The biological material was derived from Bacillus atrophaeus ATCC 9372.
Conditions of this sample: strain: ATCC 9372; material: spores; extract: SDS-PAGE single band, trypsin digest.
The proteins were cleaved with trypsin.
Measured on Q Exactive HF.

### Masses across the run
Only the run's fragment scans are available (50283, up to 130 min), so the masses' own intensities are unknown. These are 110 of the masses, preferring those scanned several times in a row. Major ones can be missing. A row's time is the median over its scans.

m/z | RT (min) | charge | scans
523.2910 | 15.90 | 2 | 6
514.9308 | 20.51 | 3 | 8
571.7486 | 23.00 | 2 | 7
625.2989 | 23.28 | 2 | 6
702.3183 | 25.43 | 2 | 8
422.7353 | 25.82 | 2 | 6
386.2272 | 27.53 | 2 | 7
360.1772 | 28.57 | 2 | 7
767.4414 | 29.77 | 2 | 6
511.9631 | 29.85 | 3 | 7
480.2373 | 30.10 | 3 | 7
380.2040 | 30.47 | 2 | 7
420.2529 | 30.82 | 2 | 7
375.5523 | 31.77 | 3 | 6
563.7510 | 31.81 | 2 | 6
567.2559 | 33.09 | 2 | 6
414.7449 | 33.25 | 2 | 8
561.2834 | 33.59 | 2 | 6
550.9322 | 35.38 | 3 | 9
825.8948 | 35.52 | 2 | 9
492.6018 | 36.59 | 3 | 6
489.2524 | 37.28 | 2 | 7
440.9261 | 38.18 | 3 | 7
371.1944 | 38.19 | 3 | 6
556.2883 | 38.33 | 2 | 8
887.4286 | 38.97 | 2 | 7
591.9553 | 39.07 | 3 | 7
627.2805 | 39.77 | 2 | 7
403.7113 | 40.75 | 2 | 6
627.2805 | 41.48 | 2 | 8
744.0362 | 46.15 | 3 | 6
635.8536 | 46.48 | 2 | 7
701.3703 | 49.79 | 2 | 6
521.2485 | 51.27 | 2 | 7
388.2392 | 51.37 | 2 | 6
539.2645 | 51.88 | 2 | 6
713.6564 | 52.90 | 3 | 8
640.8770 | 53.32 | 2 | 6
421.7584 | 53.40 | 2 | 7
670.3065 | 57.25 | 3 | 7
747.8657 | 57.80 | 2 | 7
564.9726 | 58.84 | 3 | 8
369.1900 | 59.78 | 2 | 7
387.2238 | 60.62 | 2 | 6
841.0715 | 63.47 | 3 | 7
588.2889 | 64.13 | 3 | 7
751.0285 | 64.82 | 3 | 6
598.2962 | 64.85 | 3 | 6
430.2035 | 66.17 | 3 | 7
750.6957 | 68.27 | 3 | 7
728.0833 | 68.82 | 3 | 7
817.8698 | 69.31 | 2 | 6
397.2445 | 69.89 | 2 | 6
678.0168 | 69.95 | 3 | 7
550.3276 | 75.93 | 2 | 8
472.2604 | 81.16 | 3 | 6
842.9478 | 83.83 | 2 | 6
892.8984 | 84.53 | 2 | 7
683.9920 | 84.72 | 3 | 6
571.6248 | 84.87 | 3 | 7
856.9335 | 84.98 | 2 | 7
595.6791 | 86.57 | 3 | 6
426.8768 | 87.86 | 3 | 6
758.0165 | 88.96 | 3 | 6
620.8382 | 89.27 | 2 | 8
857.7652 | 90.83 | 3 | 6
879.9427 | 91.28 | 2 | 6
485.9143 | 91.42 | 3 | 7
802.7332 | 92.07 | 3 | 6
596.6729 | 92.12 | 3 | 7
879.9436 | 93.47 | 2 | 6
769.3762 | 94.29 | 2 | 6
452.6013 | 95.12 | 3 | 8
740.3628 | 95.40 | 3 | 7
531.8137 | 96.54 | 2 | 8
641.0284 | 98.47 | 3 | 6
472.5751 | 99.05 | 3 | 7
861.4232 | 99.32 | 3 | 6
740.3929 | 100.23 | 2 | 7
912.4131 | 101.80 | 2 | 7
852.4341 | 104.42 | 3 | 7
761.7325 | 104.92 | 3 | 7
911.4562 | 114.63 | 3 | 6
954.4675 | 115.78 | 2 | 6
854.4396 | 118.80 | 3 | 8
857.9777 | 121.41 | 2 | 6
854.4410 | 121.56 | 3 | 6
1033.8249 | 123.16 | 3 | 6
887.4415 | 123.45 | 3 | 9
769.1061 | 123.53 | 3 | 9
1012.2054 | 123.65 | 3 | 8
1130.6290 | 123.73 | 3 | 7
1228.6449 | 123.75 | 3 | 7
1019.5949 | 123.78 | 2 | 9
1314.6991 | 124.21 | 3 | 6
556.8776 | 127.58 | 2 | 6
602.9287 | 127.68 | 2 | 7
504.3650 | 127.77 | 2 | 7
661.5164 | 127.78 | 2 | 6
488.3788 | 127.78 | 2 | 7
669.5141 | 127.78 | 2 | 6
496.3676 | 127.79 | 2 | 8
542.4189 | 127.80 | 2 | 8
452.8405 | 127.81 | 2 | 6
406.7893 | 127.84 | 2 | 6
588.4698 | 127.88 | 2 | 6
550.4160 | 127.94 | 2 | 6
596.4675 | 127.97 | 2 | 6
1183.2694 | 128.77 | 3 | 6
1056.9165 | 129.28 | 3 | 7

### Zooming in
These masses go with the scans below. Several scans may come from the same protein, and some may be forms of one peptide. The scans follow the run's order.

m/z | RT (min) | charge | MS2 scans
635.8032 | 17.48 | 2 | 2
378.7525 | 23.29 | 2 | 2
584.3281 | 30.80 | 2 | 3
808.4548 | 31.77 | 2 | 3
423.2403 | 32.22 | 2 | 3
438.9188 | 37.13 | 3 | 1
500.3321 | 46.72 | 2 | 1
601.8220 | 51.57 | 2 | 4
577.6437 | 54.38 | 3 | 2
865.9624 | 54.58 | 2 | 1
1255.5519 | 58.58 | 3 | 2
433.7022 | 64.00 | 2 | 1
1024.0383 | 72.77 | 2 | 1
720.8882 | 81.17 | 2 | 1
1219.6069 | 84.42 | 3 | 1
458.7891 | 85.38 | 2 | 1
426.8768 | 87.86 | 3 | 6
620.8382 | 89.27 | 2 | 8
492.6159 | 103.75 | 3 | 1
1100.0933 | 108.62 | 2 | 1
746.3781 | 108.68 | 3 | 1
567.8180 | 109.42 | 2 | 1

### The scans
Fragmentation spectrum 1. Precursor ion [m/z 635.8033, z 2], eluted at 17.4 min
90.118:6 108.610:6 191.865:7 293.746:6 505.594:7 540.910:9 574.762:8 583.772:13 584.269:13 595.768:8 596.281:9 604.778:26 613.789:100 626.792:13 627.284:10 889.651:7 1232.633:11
Candidate sequences: unidentified

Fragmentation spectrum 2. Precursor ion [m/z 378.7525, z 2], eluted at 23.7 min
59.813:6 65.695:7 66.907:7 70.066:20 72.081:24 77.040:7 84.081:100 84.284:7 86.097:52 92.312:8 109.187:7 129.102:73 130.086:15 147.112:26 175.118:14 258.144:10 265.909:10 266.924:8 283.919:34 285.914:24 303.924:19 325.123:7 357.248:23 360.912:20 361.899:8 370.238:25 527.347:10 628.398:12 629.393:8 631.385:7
Candidate sequences:
1. KTGLPLK [50%]
2. KTGIPLK [50%]
The I/L forms fit the peaks equally well.
Protein: ABC transporter (Binding lipoprotein) (BATR1942_20555, A0ABM5M4D4)
Peak assignments (best match): y(1) (147.112), y(3) (357.248), y(5) (527.347), y(6) (628.398), y(1)-H2O (129.102), y(1)-NH3 (130.086), prec-NH3²⁺ (370.238), P immonium (70.066), K-NH3 immonium (84.081), L/I immonium (86.097)

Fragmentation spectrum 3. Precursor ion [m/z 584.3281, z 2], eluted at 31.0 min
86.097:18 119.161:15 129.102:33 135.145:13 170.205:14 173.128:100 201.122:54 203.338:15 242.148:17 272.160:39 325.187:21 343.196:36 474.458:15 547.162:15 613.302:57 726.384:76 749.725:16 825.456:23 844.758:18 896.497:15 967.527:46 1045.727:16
Candidate sequences:
1. TVAAVLGSNHAK [90%]
Protein: ABC transporter (Binding lipoprotein) (BATR1942_20555, A0ABM5M4D4)
Peak assignments: y(6) (613.302), y(7) (726.384), y(8) (825.456), y(9) (896.497), y(10) (967.527), b(2) (201.122), b(3) (272.160), b(4) (343.196), y(1)-H2O (129.102), b(4)-H2O (325.187), a(2) (173.128), int. VAA (242.148), L/I immonium (86.097)

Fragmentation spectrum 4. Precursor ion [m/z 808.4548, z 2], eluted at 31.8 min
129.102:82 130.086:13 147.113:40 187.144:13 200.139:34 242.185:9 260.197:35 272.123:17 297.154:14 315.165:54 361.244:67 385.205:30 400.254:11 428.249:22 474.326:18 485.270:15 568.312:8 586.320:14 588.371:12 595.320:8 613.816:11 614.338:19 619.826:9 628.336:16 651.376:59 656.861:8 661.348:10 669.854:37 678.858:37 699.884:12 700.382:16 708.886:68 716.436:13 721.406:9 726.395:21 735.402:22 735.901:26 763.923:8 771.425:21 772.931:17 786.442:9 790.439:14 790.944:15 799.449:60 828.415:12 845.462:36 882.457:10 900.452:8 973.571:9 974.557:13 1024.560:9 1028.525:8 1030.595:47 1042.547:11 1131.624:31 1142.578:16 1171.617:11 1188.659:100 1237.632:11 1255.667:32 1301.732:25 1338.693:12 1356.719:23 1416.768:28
Candidate sequences:
1. AKDLGTGKEQNITIK [99%]
Protein: Chaperone protein DnaK (dnaK, A0ABN3ZBE7)
Peak assignments: y(1) (147.113), y(2) (260.197), y(3) (361.244), y(4) (474.326), y(5) (588.371), y(6) (716.436), y(7) (845.462), y(8) (973.571), y(9) (1030.595), y(10) (1131.624), y(11) (1188.659), y(12) (1301.732), y(12)²⁺ (651.376), y(13) (1416.768), y(13)²⁺ (708.886), y(14)²⁺ (772.931), b(2) (200.139), b(3) (315.165), b(4) (428.249), b(5) (485.270), b(6) (586.320), b(8) (771.425), b(10) (1028.525), b(11) (1142.578), b(12) (1255.667), b(12)²⁺ (628.336), b(13) (1356.719), b(13)²⁺ (678.858), b(14)²⁺ (735.402), y(1)-H2O (129.102), y(1)-NH3 (130.086), y(2)-H2O (242.185), y(11)-NH3 (1171.617), y(13)-H2O²⁺ (699.884), y(13)-NH3²⁺ (700.382), y(14)-H2O²⁺ (763.923), b(3)-H2O (297.154), b(6)-H2O (568.312), b(9)-H2O (882.457), b(12)-NH3²⁺ (619.826), b(13)-H2O (1338.693), b(13)-H2O²⁺ (669.854), b(14)-H2O²⁺ (726.395), a(4) (400.254), prec-H2O²⁺ (799.449), b(14)²⁺ iso1 (735.901)

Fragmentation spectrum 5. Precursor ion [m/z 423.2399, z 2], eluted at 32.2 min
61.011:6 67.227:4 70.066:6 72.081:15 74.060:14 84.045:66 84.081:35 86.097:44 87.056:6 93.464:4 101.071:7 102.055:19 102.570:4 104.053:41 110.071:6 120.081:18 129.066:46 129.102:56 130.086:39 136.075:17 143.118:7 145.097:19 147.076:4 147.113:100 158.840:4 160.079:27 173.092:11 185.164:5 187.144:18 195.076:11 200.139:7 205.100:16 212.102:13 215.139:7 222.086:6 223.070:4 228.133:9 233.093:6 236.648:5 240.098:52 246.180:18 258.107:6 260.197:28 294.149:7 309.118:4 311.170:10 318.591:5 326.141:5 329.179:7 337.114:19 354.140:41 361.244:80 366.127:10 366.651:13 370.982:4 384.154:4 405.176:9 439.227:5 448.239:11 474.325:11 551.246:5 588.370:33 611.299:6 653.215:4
Compared with scan 4, this peptide measures about 770.43 Da lighter. Shared peaks include scan 4's y(1), y(2), y(3), y(4) and y(5).
Candidate sequences:
1. EQNITIK [98%]
Protein: Chaperone protein DnaK (dnaK, A0ABN3ZBE7)
Peak assignments: y(1) (147.113), y(2) (260.197), y(3) (361.244), y(4) (474.325), y(5) (588.370), b(2) (258.107), y(1)-H2O (129.102), y(1)-NH3 (130.086), b(2)-H2O (240.098), b(3)-H2O (354.140), a(1) (102.055), int. IT-CO (187.144), int. NI-CO (200.139), int. IT (215.139), int. NI (228.133), int. NIT-H2O (311.170), int. NIT (329.179), T immonium (74.060), E-H2O immonium (84.045), K-NH3 immonium (84.081), L/I immonium (86.097), N immonium (87.056), Q immonium (101.071)

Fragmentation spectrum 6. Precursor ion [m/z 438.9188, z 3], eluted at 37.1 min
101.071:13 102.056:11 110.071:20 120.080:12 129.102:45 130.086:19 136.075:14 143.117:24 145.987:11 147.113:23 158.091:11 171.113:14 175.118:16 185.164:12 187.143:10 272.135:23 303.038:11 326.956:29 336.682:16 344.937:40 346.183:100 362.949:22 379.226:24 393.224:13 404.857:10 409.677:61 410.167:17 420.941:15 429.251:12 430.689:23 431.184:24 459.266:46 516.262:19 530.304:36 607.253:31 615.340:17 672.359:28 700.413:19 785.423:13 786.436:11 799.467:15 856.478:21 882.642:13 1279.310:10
Candidate sequences:
1. GAIHHVGLAIGGGR [99%]
Protein: Cell wall endopeptidase (BATR1942_04180, A0ABN3Z7I6)
Peak assignments: y(1) (175.118), y(4) (346.183), y(5) (459.266), y(6) (530.304), y(8) (700.413), y(9) (799.467), b(5) (516.262), b(6) (615.340), b(7) (672.359), b(7)²⁺ (336.682), b(8)²⁺ (393.224), b(9) (856.478), y(1)-NH3 (158.091), y(3)-NH3 (272.135), a(2) (101.071), int. GL-CO (143.117), int. GL (171.113), H immonium (110.071)

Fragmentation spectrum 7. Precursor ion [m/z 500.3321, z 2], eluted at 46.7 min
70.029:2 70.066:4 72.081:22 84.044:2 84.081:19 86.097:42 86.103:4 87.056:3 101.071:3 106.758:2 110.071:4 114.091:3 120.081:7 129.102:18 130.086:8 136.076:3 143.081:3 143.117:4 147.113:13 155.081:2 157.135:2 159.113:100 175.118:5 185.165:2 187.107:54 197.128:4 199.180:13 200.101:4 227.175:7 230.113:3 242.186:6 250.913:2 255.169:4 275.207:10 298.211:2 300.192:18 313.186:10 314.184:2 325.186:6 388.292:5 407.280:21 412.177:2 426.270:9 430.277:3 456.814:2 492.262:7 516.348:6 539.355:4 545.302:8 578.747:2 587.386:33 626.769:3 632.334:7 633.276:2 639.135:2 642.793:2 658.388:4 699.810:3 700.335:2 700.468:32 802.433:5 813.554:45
Candidate sequences:
1. SVLLAQIKK [99%]
Protein: ABC transporter (Binding lipoprotein) (BATR1942_20555, A0ABM5M4D4)
Peak assignments: y(1) (147.113), y(2) (275.207), y(3) (388.292), y(4) (516.348), y(5) (587.386), y(6) (700.468), y(7) (813.554), y(7)²⁺ (407.280), y(8)²⁺ (456.814), b(2) (187.107), b(3) (300.192), y(1)-H2O (129.102), y(1)-NH3 (130.086), a(2) (159.113), int. LL-CO (199.180), int. AQ (200.101), int. LL (227.175), int. IK (242.186), int. LLA (298.211), int. LAQ (313.186), int. LLAQ (426.270), V immonium (72.081), Q-NH3 immonium (84.044), K-NH3 immonium (84.081), L/I immonium (86.097), Q immonium (101.071)

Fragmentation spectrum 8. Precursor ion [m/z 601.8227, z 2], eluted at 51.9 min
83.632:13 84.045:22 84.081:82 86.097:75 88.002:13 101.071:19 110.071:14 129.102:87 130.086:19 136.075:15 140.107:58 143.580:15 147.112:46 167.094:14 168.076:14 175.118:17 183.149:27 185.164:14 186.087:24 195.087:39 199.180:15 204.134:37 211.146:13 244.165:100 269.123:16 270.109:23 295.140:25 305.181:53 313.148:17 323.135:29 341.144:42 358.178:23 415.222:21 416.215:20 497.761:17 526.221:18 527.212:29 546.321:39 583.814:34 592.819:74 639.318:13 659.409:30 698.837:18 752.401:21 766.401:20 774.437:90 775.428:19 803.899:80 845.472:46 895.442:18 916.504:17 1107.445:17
Candidate sequences:
1. QGTAADIIQTGK [99%]
Protein: Cell wall endopeptidase (BATR1942_04180, A0ABN3Z7I6)
Peak assignments: y(1) (147.112), y(2) (204.134), y(3) (305.181), y(5) (546.321), y(6) (659.409), y(7) (774.437), y(8) (845.472), y(9) (916.504), b(2) (186.087), y(1)-H2O (129.102), y(1)-NH3 (130.086), y(4)-NH3 (416.215), b(2)-H2O (168.076), b(3)-H2O (269.123), b(3)-NH3 (270.109), b(4)-NH3 (341.144), b(6)-H2O (526.221), b(6)-NH3 (527.212), b(8)-H2O (752.401), a(1) (101.071), prec-H2O²⁺ (592.819), Q-NH3 immonium (84.045), K-NH3 immonium (84.081), L/I immonium (86.097)

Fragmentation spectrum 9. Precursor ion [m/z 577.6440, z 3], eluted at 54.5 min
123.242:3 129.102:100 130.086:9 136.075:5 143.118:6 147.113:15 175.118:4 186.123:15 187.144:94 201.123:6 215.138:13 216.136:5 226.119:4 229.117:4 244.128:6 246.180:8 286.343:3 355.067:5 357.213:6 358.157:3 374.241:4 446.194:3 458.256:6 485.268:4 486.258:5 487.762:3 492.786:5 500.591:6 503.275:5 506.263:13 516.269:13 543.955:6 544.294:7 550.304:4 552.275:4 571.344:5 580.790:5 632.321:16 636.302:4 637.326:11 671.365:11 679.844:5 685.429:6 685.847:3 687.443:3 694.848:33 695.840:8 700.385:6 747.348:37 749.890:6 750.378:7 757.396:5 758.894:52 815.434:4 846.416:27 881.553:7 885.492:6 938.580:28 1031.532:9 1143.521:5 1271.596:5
Candidate sequences:
1. TLKDLEGKVDEEQVK [99%]
Protein: Chaperone protein DnaK (dnaK, A0ABN3ZBE7)
Peak assignments: y(1) (147.113), y(2) (246.180), y(3) (374.241), y(4) (503.275), y(5) (632.321), y(6) (747.348), y(7) (846.416), y(8)²⁺ (487.762), y(9) (1031.532), y(9)²⁺ (516.269), y(10)²⁺ (580.790), y(11)²⁺ (637.326), y(12)²⁺ (694.848), y(13)²⁺ (758.894), y(13)³⁺ (506.263), y(14)²⁺ (815.434), y(14)³⁺ (543.955), b(2) (215.138), b(4) (458.256), b(5) (571.344), b(6) (700.385), b(7) (757.396), b(8) (885.492), b(9)²⁺ (492.786), b(10)²⁺ (550.304), y(1)-H2O (129.102), y(1)-NH3 (130.086), y(3)-NH3 (357.213), y(4)-H2O (485.268), y(4)-NH3 (486.258), y(12)-H2O²⁺ (685.847), y(13)-H2O²⁺ (749.890), y(13)-NH3²⁺ (750.378), a(2) (187.144), int. GK (186.123), int. DL-CO (201.123), int. DL (229.117), int. KD (244.128), int. DLE (358.157), y(14)³⁺ iso1 (544.294)

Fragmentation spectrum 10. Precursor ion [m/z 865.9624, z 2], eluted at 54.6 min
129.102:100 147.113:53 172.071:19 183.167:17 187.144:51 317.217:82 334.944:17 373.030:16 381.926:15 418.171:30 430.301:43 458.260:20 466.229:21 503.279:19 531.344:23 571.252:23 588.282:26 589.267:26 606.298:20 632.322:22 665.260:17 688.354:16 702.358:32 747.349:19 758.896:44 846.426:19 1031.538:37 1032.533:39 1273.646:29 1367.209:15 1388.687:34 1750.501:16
Same neutral mass as scan 9, in a different charge state and at about the same time. Shared peaks include scan 9's b(4), y(1), y(4), y(5), y(6), y(7), y(9) and y(13)²⁺.
Candidate sequences:
1. TLKDLEGKVDEEQVK [99%]
Protein: Chaperone protein DnaK (dnaK, A0ABN3ZBE7)
Peak assignments: y(1) (147.113), y(4) (503.279), y(5) (632.322), y(6) (747.349), y(7) (846.426), y(9) (1031.538), y(11) (1273.646), y(12) (1388.687), y(13)²⁺ (758.896), b(4) (458.260), y(1)-H2O (129.102), a(2) (187.144), y(9) iso1 (1032.533)

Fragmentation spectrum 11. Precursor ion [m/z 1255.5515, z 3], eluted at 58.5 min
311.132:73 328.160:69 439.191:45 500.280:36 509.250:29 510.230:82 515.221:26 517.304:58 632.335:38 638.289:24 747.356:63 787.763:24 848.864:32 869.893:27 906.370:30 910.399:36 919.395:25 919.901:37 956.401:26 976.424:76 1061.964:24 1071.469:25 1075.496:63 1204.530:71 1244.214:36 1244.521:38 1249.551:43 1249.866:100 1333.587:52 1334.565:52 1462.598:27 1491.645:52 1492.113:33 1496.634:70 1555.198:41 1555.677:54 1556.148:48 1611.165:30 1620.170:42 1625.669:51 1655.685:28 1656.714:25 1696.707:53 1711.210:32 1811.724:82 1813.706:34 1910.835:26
Candidate sequences:
1. QAQQAEGAGNAEGKADDNVVDAEYEEVNDDDQNKK [90%]
Protein: Chaperone protein DnaK (dnaK, A0ABN3ZBE7)
Peak assignments: y(4) (517.304), y(5) (632.335), y(6) (747.356), y(8) (976.424), y(9) (1075.496), y(10) (1204.530), y(11) (1333.587), y(12) (1496.634), y(13) (1625.669), y(14) (1696.707), y(14)²⁺ (848.864), y(15) (1811.724), y(15)²⁺ (906.370), y(16) (1910.835), y(26)²⁺ (1462.598), y(29)²⁺ (1555.198), b(3) (328.160), y(4)-NH3 (500.280), y(30)-NH3²⁺ (1611.165), b(3)-NH3 (311.132), b(4)-NH3 (439.191), b(5)-H2O (509.250), b(5)-NH3 (510.230), b(6)-H2O (638.289), b(19)-NH3²⁺ (919.395), b(22)-NH3²⁺ (1061.964), prec-H2O³⁺ (1249.551), prec-NH3³⁺ (1249.866), b(19)-NH3²⁺ iso1 (919.901)

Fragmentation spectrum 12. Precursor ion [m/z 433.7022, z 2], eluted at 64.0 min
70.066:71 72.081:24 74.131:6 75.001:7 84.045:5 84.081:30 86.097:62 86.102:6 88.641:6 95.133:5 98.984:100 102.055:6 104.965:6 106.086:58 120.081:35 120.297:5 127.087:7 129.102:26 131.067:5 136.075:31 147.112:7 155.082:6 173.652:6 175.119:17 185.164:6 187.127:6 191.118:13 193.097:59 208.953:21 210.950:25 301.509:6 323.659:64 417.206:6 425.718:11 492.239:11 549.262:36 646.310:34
Candidate sequences:
1. GYPGWMR [98%]
Protein: Cell wall endopeptidase (BATR1942_04180, A0ABN3Z7I6)
Peak assignments: y(1) (175.119), y(3) (492.239), y(4) (549.262), y(5) (646.310), y(5)²⁺ (323.659), a(2) (193.097), P immonium (70.066), Y immonium (136.075)

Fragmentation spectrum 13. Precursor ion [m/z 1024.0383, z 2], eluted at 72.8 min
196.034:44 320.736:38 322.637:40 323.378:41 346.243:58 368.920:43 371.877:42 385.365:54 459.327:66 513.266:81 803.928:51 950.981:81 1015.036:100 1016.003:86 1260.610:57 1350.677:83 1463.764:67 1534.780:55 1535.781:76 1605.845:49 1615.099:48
Candidate sequences:
1. EALQAAIEKNEFEDIKAK [90%]
Protein: Chaperone protein DnaK (dnaK, A0ABN3ZBE7)
Peak assignments: y(3) (346.243), y(4) (459.327), y(11) (1350.677), y(12) (1463.764), y(14) (1605.845), b(5) (513.266), b(17)²⁺ (950.981), prec-H2O²⁺ (1015.036)

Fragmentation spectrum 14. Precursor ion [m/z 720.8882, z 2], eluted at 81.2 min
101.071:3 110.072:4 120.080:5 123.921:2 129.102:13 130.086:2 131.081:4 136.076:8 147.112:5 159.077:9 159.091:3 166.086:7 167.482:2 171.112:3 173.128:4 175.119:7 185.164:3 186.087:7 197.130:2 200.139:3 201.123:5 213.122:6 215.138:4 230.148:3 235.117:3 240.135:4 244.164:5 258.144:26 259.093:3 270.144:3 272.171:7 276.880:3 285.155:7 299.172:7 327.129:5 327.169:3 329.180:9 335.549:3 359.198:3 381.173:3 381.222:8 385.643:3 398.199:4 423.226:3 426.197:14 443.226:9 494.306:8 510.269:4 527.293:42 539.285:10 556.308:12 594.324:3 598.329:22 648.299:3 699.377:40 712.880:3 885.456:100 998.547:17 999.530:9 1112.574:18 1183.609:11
Candidate sequences:
1. SAVANIWTAPASPR [90%]
Protein: Cell wall endopeptidase (BATR1942_04180, A0ABN3Z7I6)
Peak assignments: y(1) (175.119), y(2) (272.171), y(3) (359.198), y(5) (527.293), y(6) (598.329), y(7) (699.377), y(8) (885.456), y(9) (998.547), y(10) (1112.574), y(11) (1183.609), b(2) (159.077), b(3) (258.144), b(4) (329.180), b(5) (443.226), b(6) (556.308), y(5)-NH3 (510.269), b(3)-H2O (240.135), b(5)-NH3 (426.197), b(6)-NH3 (539.285), a(2) (131.081), a(3) (230.148), int. AV (171.112), int. AN (186.087), int. TAP (270.144), int. VAN (285.155), int. ANI (299.172), int. APAS (327.169), W immonium (159.091)

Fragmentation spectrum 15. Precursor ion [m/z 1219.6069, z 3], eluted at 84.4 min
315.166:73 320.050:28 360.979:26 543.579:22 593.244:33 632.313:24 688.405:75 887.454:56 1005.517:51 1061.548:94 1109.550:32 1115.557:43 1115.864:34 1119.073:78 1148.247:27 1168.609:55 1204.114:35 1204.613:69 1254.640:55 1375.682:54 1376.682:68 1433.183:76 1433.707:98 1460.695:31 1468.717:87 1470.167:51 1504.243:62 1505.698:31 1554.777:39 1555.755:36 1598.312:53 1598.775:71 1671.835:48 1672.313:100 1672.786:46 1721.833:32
Candidate sequences:
1. SQVFSTAADNQTAVDIHVLQGERPMSADNKTLGR [90%]
Protein: Chaperone protein DnaK (dnaK, A0ABN3ZBE7)
Peak assignments: y(6) (688.405), y(19)²⁺ (1061.548), y(20)²⁺ (1119.073), y(21)²⁺ (1168.609), y(22)²⁺ (1204.114), y(23)²⁺ (1254.640), y(25)²⁺ (1375.682), y(26)²⁺ (1433.183), y(27)²⁺ (1468.717), y(28)²⁺ (1504.243), y(29)²⁺ (1554.777), y(30)²⁺ (1598.312), y(31)²⁺ (1671.835), b(3) (315.166), b(6)-H2O (632.313), y(22)²⁺ iso1 (1204.613)

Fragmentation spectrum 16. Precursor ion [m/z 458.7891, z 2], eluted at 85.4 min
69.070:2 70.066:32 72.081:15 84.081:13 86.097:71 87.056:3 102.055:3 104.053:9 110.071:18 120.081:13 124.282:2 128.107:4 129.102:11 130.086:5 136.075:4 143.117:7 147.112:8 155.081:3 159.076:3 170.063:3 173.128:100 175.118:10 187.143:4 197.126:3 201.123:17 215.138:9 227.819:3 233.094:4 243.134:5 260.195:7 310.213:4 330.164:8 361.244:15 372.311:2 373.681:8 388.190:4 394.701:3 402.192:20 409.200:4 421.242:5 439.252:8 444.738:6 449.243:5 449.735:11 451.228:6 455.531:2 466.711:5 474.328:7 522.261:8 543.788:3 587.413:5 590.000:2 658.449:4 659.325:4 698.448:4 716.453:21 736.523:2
Candidate sequences:
1. SIEIITLK [99%]
Protein: Cell wall endopeptidase (BATR1942_04180, A0ABN3Z7I6)
Peak assignments: y(1) (147.112), y(2) (260.195), y(3) (361.244), y(4) (474.328), y(5) (587.413), y(6) (716.453), b(2) (201.123), b(3) (330.164), y(1)-H2O (129.102), y(1)-NH3 (130.086), y(6)-H2O (698.448), a(2) (173.128), int. IT-CO (187.143), int. IT-H2O (197.126), int. IT (215.138), int. IE (243.134), K-NH3 immonium (84.081), L/I immonium (86.097), E immonium (102.055)

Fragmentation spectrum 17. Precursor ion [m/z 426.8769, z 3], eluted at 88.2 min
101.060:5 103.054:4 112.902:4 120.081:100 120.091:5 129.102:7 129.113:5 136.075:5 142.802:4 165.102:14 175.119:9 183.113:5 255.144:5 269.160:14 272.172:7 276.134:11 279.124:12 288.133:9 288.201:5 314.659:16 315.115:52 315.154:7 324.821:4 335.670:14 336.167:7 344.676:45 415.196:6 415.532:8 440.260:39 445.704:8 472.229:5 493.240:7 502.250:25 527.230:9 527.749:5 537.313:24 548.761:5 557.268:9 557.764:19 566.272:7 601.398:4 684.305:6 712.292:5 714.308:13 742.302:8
Candidate sequences:
1. FQLSDIPPAPR + a calcium ion in place of two protons (+37.947 Da) (site open) [90%]
Protein: Chaperone protein DnaK (dnaK, A0ABN3ZBE7)
Peak assignments: y(1) (175.119), y(2) (272.172), y(4) (440.260), y(5) (537.313), y(5)²⁺ (269.160), y(8)²⁺ (445.704), y(9)²⁺ (502.250), y(10)²⁺ (566.272), b(2) (276.134), b(6) (742.302), y(2)-NH3 (255.144), y(9)-H2O²⁺ (493.240), y(10)-H2O²⁺ (557.268), y(10)-NH3²⁺ (557.764), a(6) (714.308), F immonium (120.081), R immonium (129.113)

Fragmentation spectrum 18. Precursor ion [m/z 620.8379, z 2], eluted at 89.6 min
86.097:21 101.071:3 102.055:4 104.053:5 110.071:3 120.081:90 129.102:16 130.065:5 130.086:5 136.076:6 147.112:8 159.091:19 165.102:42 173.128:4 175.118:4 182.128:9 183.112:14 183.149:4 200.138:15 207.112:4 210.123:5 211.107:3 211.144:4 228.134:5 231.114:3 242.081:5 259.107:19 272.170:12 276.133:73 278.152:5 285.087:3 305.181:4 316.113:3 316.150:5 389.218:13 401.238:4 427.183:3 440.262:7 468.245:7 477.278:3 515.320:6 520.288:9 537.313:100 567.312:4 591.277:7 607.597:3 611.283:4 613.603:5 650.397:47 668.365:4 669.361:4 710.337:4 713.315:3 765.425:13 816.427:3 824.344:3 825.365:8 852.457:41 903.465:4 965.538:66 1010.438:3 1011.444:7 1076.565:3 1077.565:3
Against scan 17, this peptide measures about 37.95 Da lighter. The peaks in common include scan 17's b(2), y(1), y(2), y(4) and y(5).
Candidate sequences:
1. FQLSDIPPAPR [99%]
Protein: Chaperone protein DnaK (dnaK, A0ABN3ZBE7)
Peak assignments: y(1) (175.118), y(2) (272.170), y(4) (440.262), y(5) (537.313), y(6) (650.397), y(7) (765.425), y(8) (852.457), y(9) (965.538), b(2) (276.133), b(3) (389.218), b(5) (591.277), y(5)-NH3 (520.288), y(10)-NH3 (1076.565), b(2)-NH3 (259.107), int. IP-CO (183.149), int. IP (211.144), int. LSD (316.150), L/I immonium (86.097), Q immonium (101.071), F immonium (120.081), y(10)-NH3 iso1 (1077.565)

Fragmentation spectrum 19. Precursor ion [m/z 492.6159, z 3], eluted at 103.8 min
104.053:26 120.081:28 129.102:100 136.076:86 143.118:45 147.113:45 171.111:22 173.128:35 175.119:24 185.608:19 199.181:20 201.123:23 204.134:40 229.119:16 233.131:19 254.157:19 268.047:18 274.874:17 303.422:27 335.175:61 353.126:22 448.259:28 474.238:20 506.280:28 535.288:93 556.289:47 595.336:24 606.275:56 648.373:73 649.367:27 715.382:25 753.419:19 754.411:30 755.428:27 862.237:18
Candidate sequences:
1. IKMPTSGLLSLMGK [99%]
Protein: CAP domain-containing protein (BATR1942_05255, A0ABN3Z8U8)
Peak assignments: y(1) (147.113), y(2) (204.134), y(3) (335.175), y(4) (448.259), y(5) (535.288), y(6) (648.373), b(7) (715.382), y(1)-H2O (129.102), b(10)-NH3²⁺ (506.280), M immonium (104.053)

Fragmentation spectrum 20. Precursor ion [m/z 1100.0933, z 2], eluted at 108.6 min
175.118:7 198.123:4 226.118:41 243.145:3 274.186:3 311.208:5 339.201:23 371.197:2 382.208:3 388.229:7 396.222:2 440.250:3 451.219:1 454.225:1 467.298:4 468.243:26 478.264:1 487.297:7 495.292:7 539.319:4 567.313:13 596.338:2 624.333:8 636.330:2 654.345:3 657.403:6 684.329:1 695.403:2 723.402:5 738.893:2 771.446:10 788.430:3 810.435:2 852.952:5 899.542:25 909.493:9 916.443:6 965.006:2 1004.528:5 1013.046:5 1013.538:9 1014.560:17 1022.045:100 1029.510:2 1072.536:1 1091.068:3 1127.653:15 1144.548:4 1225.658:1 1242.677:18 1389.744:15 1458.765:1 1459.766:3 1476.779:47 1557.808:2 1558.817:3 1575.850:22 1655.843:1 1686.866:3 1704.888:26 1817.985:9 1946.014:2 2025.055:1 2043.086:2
Candidate sequences:
1. GVPQIEVSFDIDKNGIVNVR [99%]
Protein: Chaperone protein DnaK (dnaK, A0ABN3ZBE7)
Peak assignments: y(1) (175.118), y(2) (274.186), y(3) (388.229), y(4) (487.297), y(6) (657.403), y(7) (771.446), y(8) (899.542), y(9) (1014.560), y(10) (1127.653), y(11) (1242.677), y(12) (1389.744), y(13) (1476.779), y(13)²⁺ (738.893), y(14) (1575.850), y(14)²⁺ (788.430), y(15) (1704.888), y(15)²⁺ (852.952), y(16) (1817.985), y(16)²⁺ (909.493), y(17) (1946.014), y(18) (2043.086), y(18)²⁺ (1022.045), b(4) (382.208), b(5) (495.292), b(6) (624.333), b(7) (723.402), b(8) (810.435), b(10) (1072.536), b(19) (2025.055), y(11)-NH3 (1225.658), y(13)-H2O (1458.765), y(14)-NH3 (1558.817), y(15)-H2O (1686.866), y(17)-NH3²⁺ (965.006), y(18)-NH3²⁺ (1013.538), b(5)-NH3 (478.264), b(19)-NH3²⁺ (1004.528), a(5) (467.298), a(6) (596.338), a(7) (695.403), int. PQ-CO (198.123), int. PQ (226.118), int. KN (243.145), int. PQI (339.201), int. PQIE (468.243), int. PQIEV (567.313), int. PQIEVS (654.345)

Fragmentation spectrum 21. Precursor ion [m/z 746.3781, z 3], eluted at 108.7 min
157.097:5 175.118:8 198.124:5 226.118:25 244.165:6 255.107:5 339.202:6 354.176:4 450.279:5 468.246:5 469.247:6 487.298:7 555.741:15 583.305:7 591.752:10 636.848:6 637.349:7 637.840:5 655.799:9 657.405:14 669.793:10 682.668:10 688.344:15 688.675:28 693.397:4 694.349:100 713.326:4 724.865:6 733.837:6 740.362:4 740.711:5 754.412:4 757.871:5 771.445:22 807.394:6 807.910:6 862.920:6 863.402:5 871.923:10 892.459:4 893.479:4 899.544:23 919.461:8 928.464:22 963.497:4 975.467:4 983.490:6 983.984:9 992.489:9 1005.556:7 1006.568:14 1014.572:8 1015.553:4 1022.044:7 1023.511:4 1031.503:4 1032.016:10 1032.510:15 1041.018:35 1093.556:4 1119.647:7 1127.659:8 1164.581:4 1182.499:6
Relative to scan 20, the neutral mass is about 37.94 Da heavier. Shared peaks include that scan's y(1), y(4), y(6), y(7), y(8), y(9) and y(10). Shifted by that mass, divided by the ion's charge: scan 20's y(13)²⁺ to 757.871, y(14)²⁺ to 807.394, y(15)²⁺ to 871.923, y(16)²⁺ to 928.464, y(18)²⁺ to 1041.018.
Candidate sequences:
1. GVPQIEVSFDIDKNGIVNVR plus a calcium ion in place of two protons (+37.947 Da), site not determined [90%]
Protein: Chaperone protein DnaK (dnaK, A0ABN3ZBE7)
Peak assignments: y(1) (175.118), y(4) (487.298), y(6) (657.405), y(7) (771.445), y(8) (899.544), y(8)²⁺ (450.279), y(9) (1014.572), y(10) (1127.659), y(13)²⁺ (757.871), y(14)²⁺ (807.394), y(15)²⁺ (871.923), y(16)²⁺ (928.464), y(17)²⁺ (992.489), y(18)²⁺ (1041.018), y(18)³⁺ (694.349), b(2) (157.097), b(13)²⁺ (733.837), b(19)²⁺ (1032.016), y(7)-NH3 (754.412), y(15)-H2O²⁺ (862.920), y(15)-NH3²⁺ (863.402), y(16)-H2O²⁺ (919.461), y(17)-H2O²⁺ (983.490), y(17)-NH3²⁺ (983.984), y(18)-NH3²⁺ (1032.510), b(19)-NH3²⁺ (1023.511), prec-H2O³⁺ (740.362), prec-NH3³⁺ (740.711), int. PQ-CO (198.124), int. PQ (226.118), int. PQI (339.202), int. PQIE (468.246)

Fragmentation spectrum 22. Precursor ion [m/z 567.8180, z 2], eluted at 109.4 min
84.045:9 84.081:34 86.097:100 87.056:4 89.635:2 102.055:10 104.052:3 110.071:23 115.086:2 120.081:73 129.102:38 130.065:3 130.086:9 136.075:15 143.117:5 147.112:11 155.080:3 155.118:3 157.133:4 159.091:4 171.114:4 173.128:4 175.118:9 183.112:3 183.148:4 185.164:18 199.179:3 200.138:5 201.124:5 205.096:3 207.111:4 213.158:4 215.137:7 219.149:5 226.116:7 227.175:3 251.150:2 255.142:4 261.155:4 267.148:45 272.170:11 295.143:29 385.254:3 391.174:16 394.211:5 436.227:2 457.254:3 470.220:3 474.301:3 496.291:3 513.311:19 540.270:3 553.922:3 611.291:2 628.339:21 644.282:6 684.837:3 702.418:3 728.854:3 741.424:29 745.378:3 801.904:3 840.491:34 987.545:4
Candidate sequences:
1. FFVLDQLPR [99%]
Protein: 2-succinylbenzoate--CoA ligase (menE, A0ABM5M0L2)
Peak assignments: y(1) (175.118), y(2) (272.170), y(3) (385.254), y(4) (513.311), y(5) (628.339), y(6) (741.424), y(7) (840.491), b(2) (295.143), b(3) (394.211), y(2)-NH3 (255.142), y(4)-NH3 (496.291), a(2) (267.148), int. VL-CO (185.164), int. VL (213.158), Q-NH3 immonium (84.045), L/I immonium (86.097), F immonium (120.081)

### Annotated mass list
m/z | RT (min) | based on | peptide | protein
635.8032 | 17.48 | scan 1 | no label | -
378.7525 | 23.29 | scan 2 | KTGLPLK (I or L uncertain) | ABC transporter (Binding lipoprotein) (A0ABM5M4D4)
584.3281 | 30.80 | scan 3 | TVAAVLGSNHAK | ABC transporter (Binding lipoprotein) (A0ABM5M4D4)
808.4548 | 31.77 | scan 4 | AKDLGTGKEQNITIK | dnaK
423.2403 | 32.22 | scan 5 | EQNITIK | dnaK
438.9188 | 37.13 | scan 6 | GAIHHVGLAIGGGR | Cell wall endopeptidase (A0ABN3Z7I6)
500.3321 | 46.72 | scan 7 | SVLLAQIKK | ABC transporter (Binding lipoprotein) (A0ABM5M4D4)
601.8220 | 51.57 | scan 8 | QGTAADIIQTGK | Cell wall endopeptidase (A0ABN3Z7I6)
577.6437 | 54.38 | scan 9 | TLKDLEGKVDEEQVK | dnaK
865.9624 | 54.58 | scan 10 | TLKDLEGKVDEEQVK | dnaK
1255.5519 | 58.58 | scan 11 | QAQQAEGAGNAEGKADDNVVDAEYEEVNDDDQNKK | dnaK
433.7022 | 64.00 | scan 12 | GYPGWMR | Cell wall endopeptidase (A0ABN3Z7I6)
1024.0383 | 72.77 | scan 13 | EALQAAIEKNEFEDIKAK | dnaK
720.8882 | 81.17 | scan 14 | SAVANIWTAPASPR | Cell wall endopeptidase (A0ABN3Z7I6)
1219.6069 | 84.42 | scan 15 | SQVFSTAADNQTAVDIHVLQGERPMSADNKTLGR | dnaK
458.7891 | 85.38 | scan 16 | SIEIITLK | Cell wall endopeptidase (A0ABN3Z7I6)
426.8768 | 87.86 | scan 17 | FQLSDIPPAPR, carrying a calcium ion in place of two protons (+37.947 Da) at an undetermined site | dnaK
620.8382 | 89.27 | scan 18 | FQLSDIPPAPR | dnaK
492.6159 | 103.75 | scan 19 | IKMPTSGLLSLMGK | CAP domain-containing protein (A0ABN3Z8U8)
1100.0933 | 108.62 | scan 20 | GVPQIEVSFDIDKNGIVNVR | dnaK
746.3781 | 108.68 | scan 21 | GVPQIEVSFDIDKNGIVNVR with a calcium ion in place of two protons (+37.947 Da); the site is not settled | dnaK
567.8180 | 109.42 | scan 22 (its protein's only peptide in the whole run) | FFVLDQLPR | menE (rests on one peptide)

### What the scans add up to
- Scans 2, 3 and 7: 3 peptides of ABC transporter (Binding lipoprotein) (BATR1942_20555, A0ABM5M4D4). These scans cover residues 141-152 and 191-205 of its 264 residues.
- Scans 4, 5, 9, 10, 11, 13, 15, 17, 18, 20 and 21: 8 peptides of Chaperone protein DnaK (dnaK, A0ABN3ZBE7). These scans cover residues 393-472, 519-533, 540-557 and 579-613 of its 613 residues.
- Scans 6, 8, 12, 14 and 16: 5 peptides of Cell wall endopeptidase (BATR1942_04180, A0ABN3Z7I6). These scans cover residues 7-20, 89-95, 170-181, 249-262 and 272-279 of its 296 residues.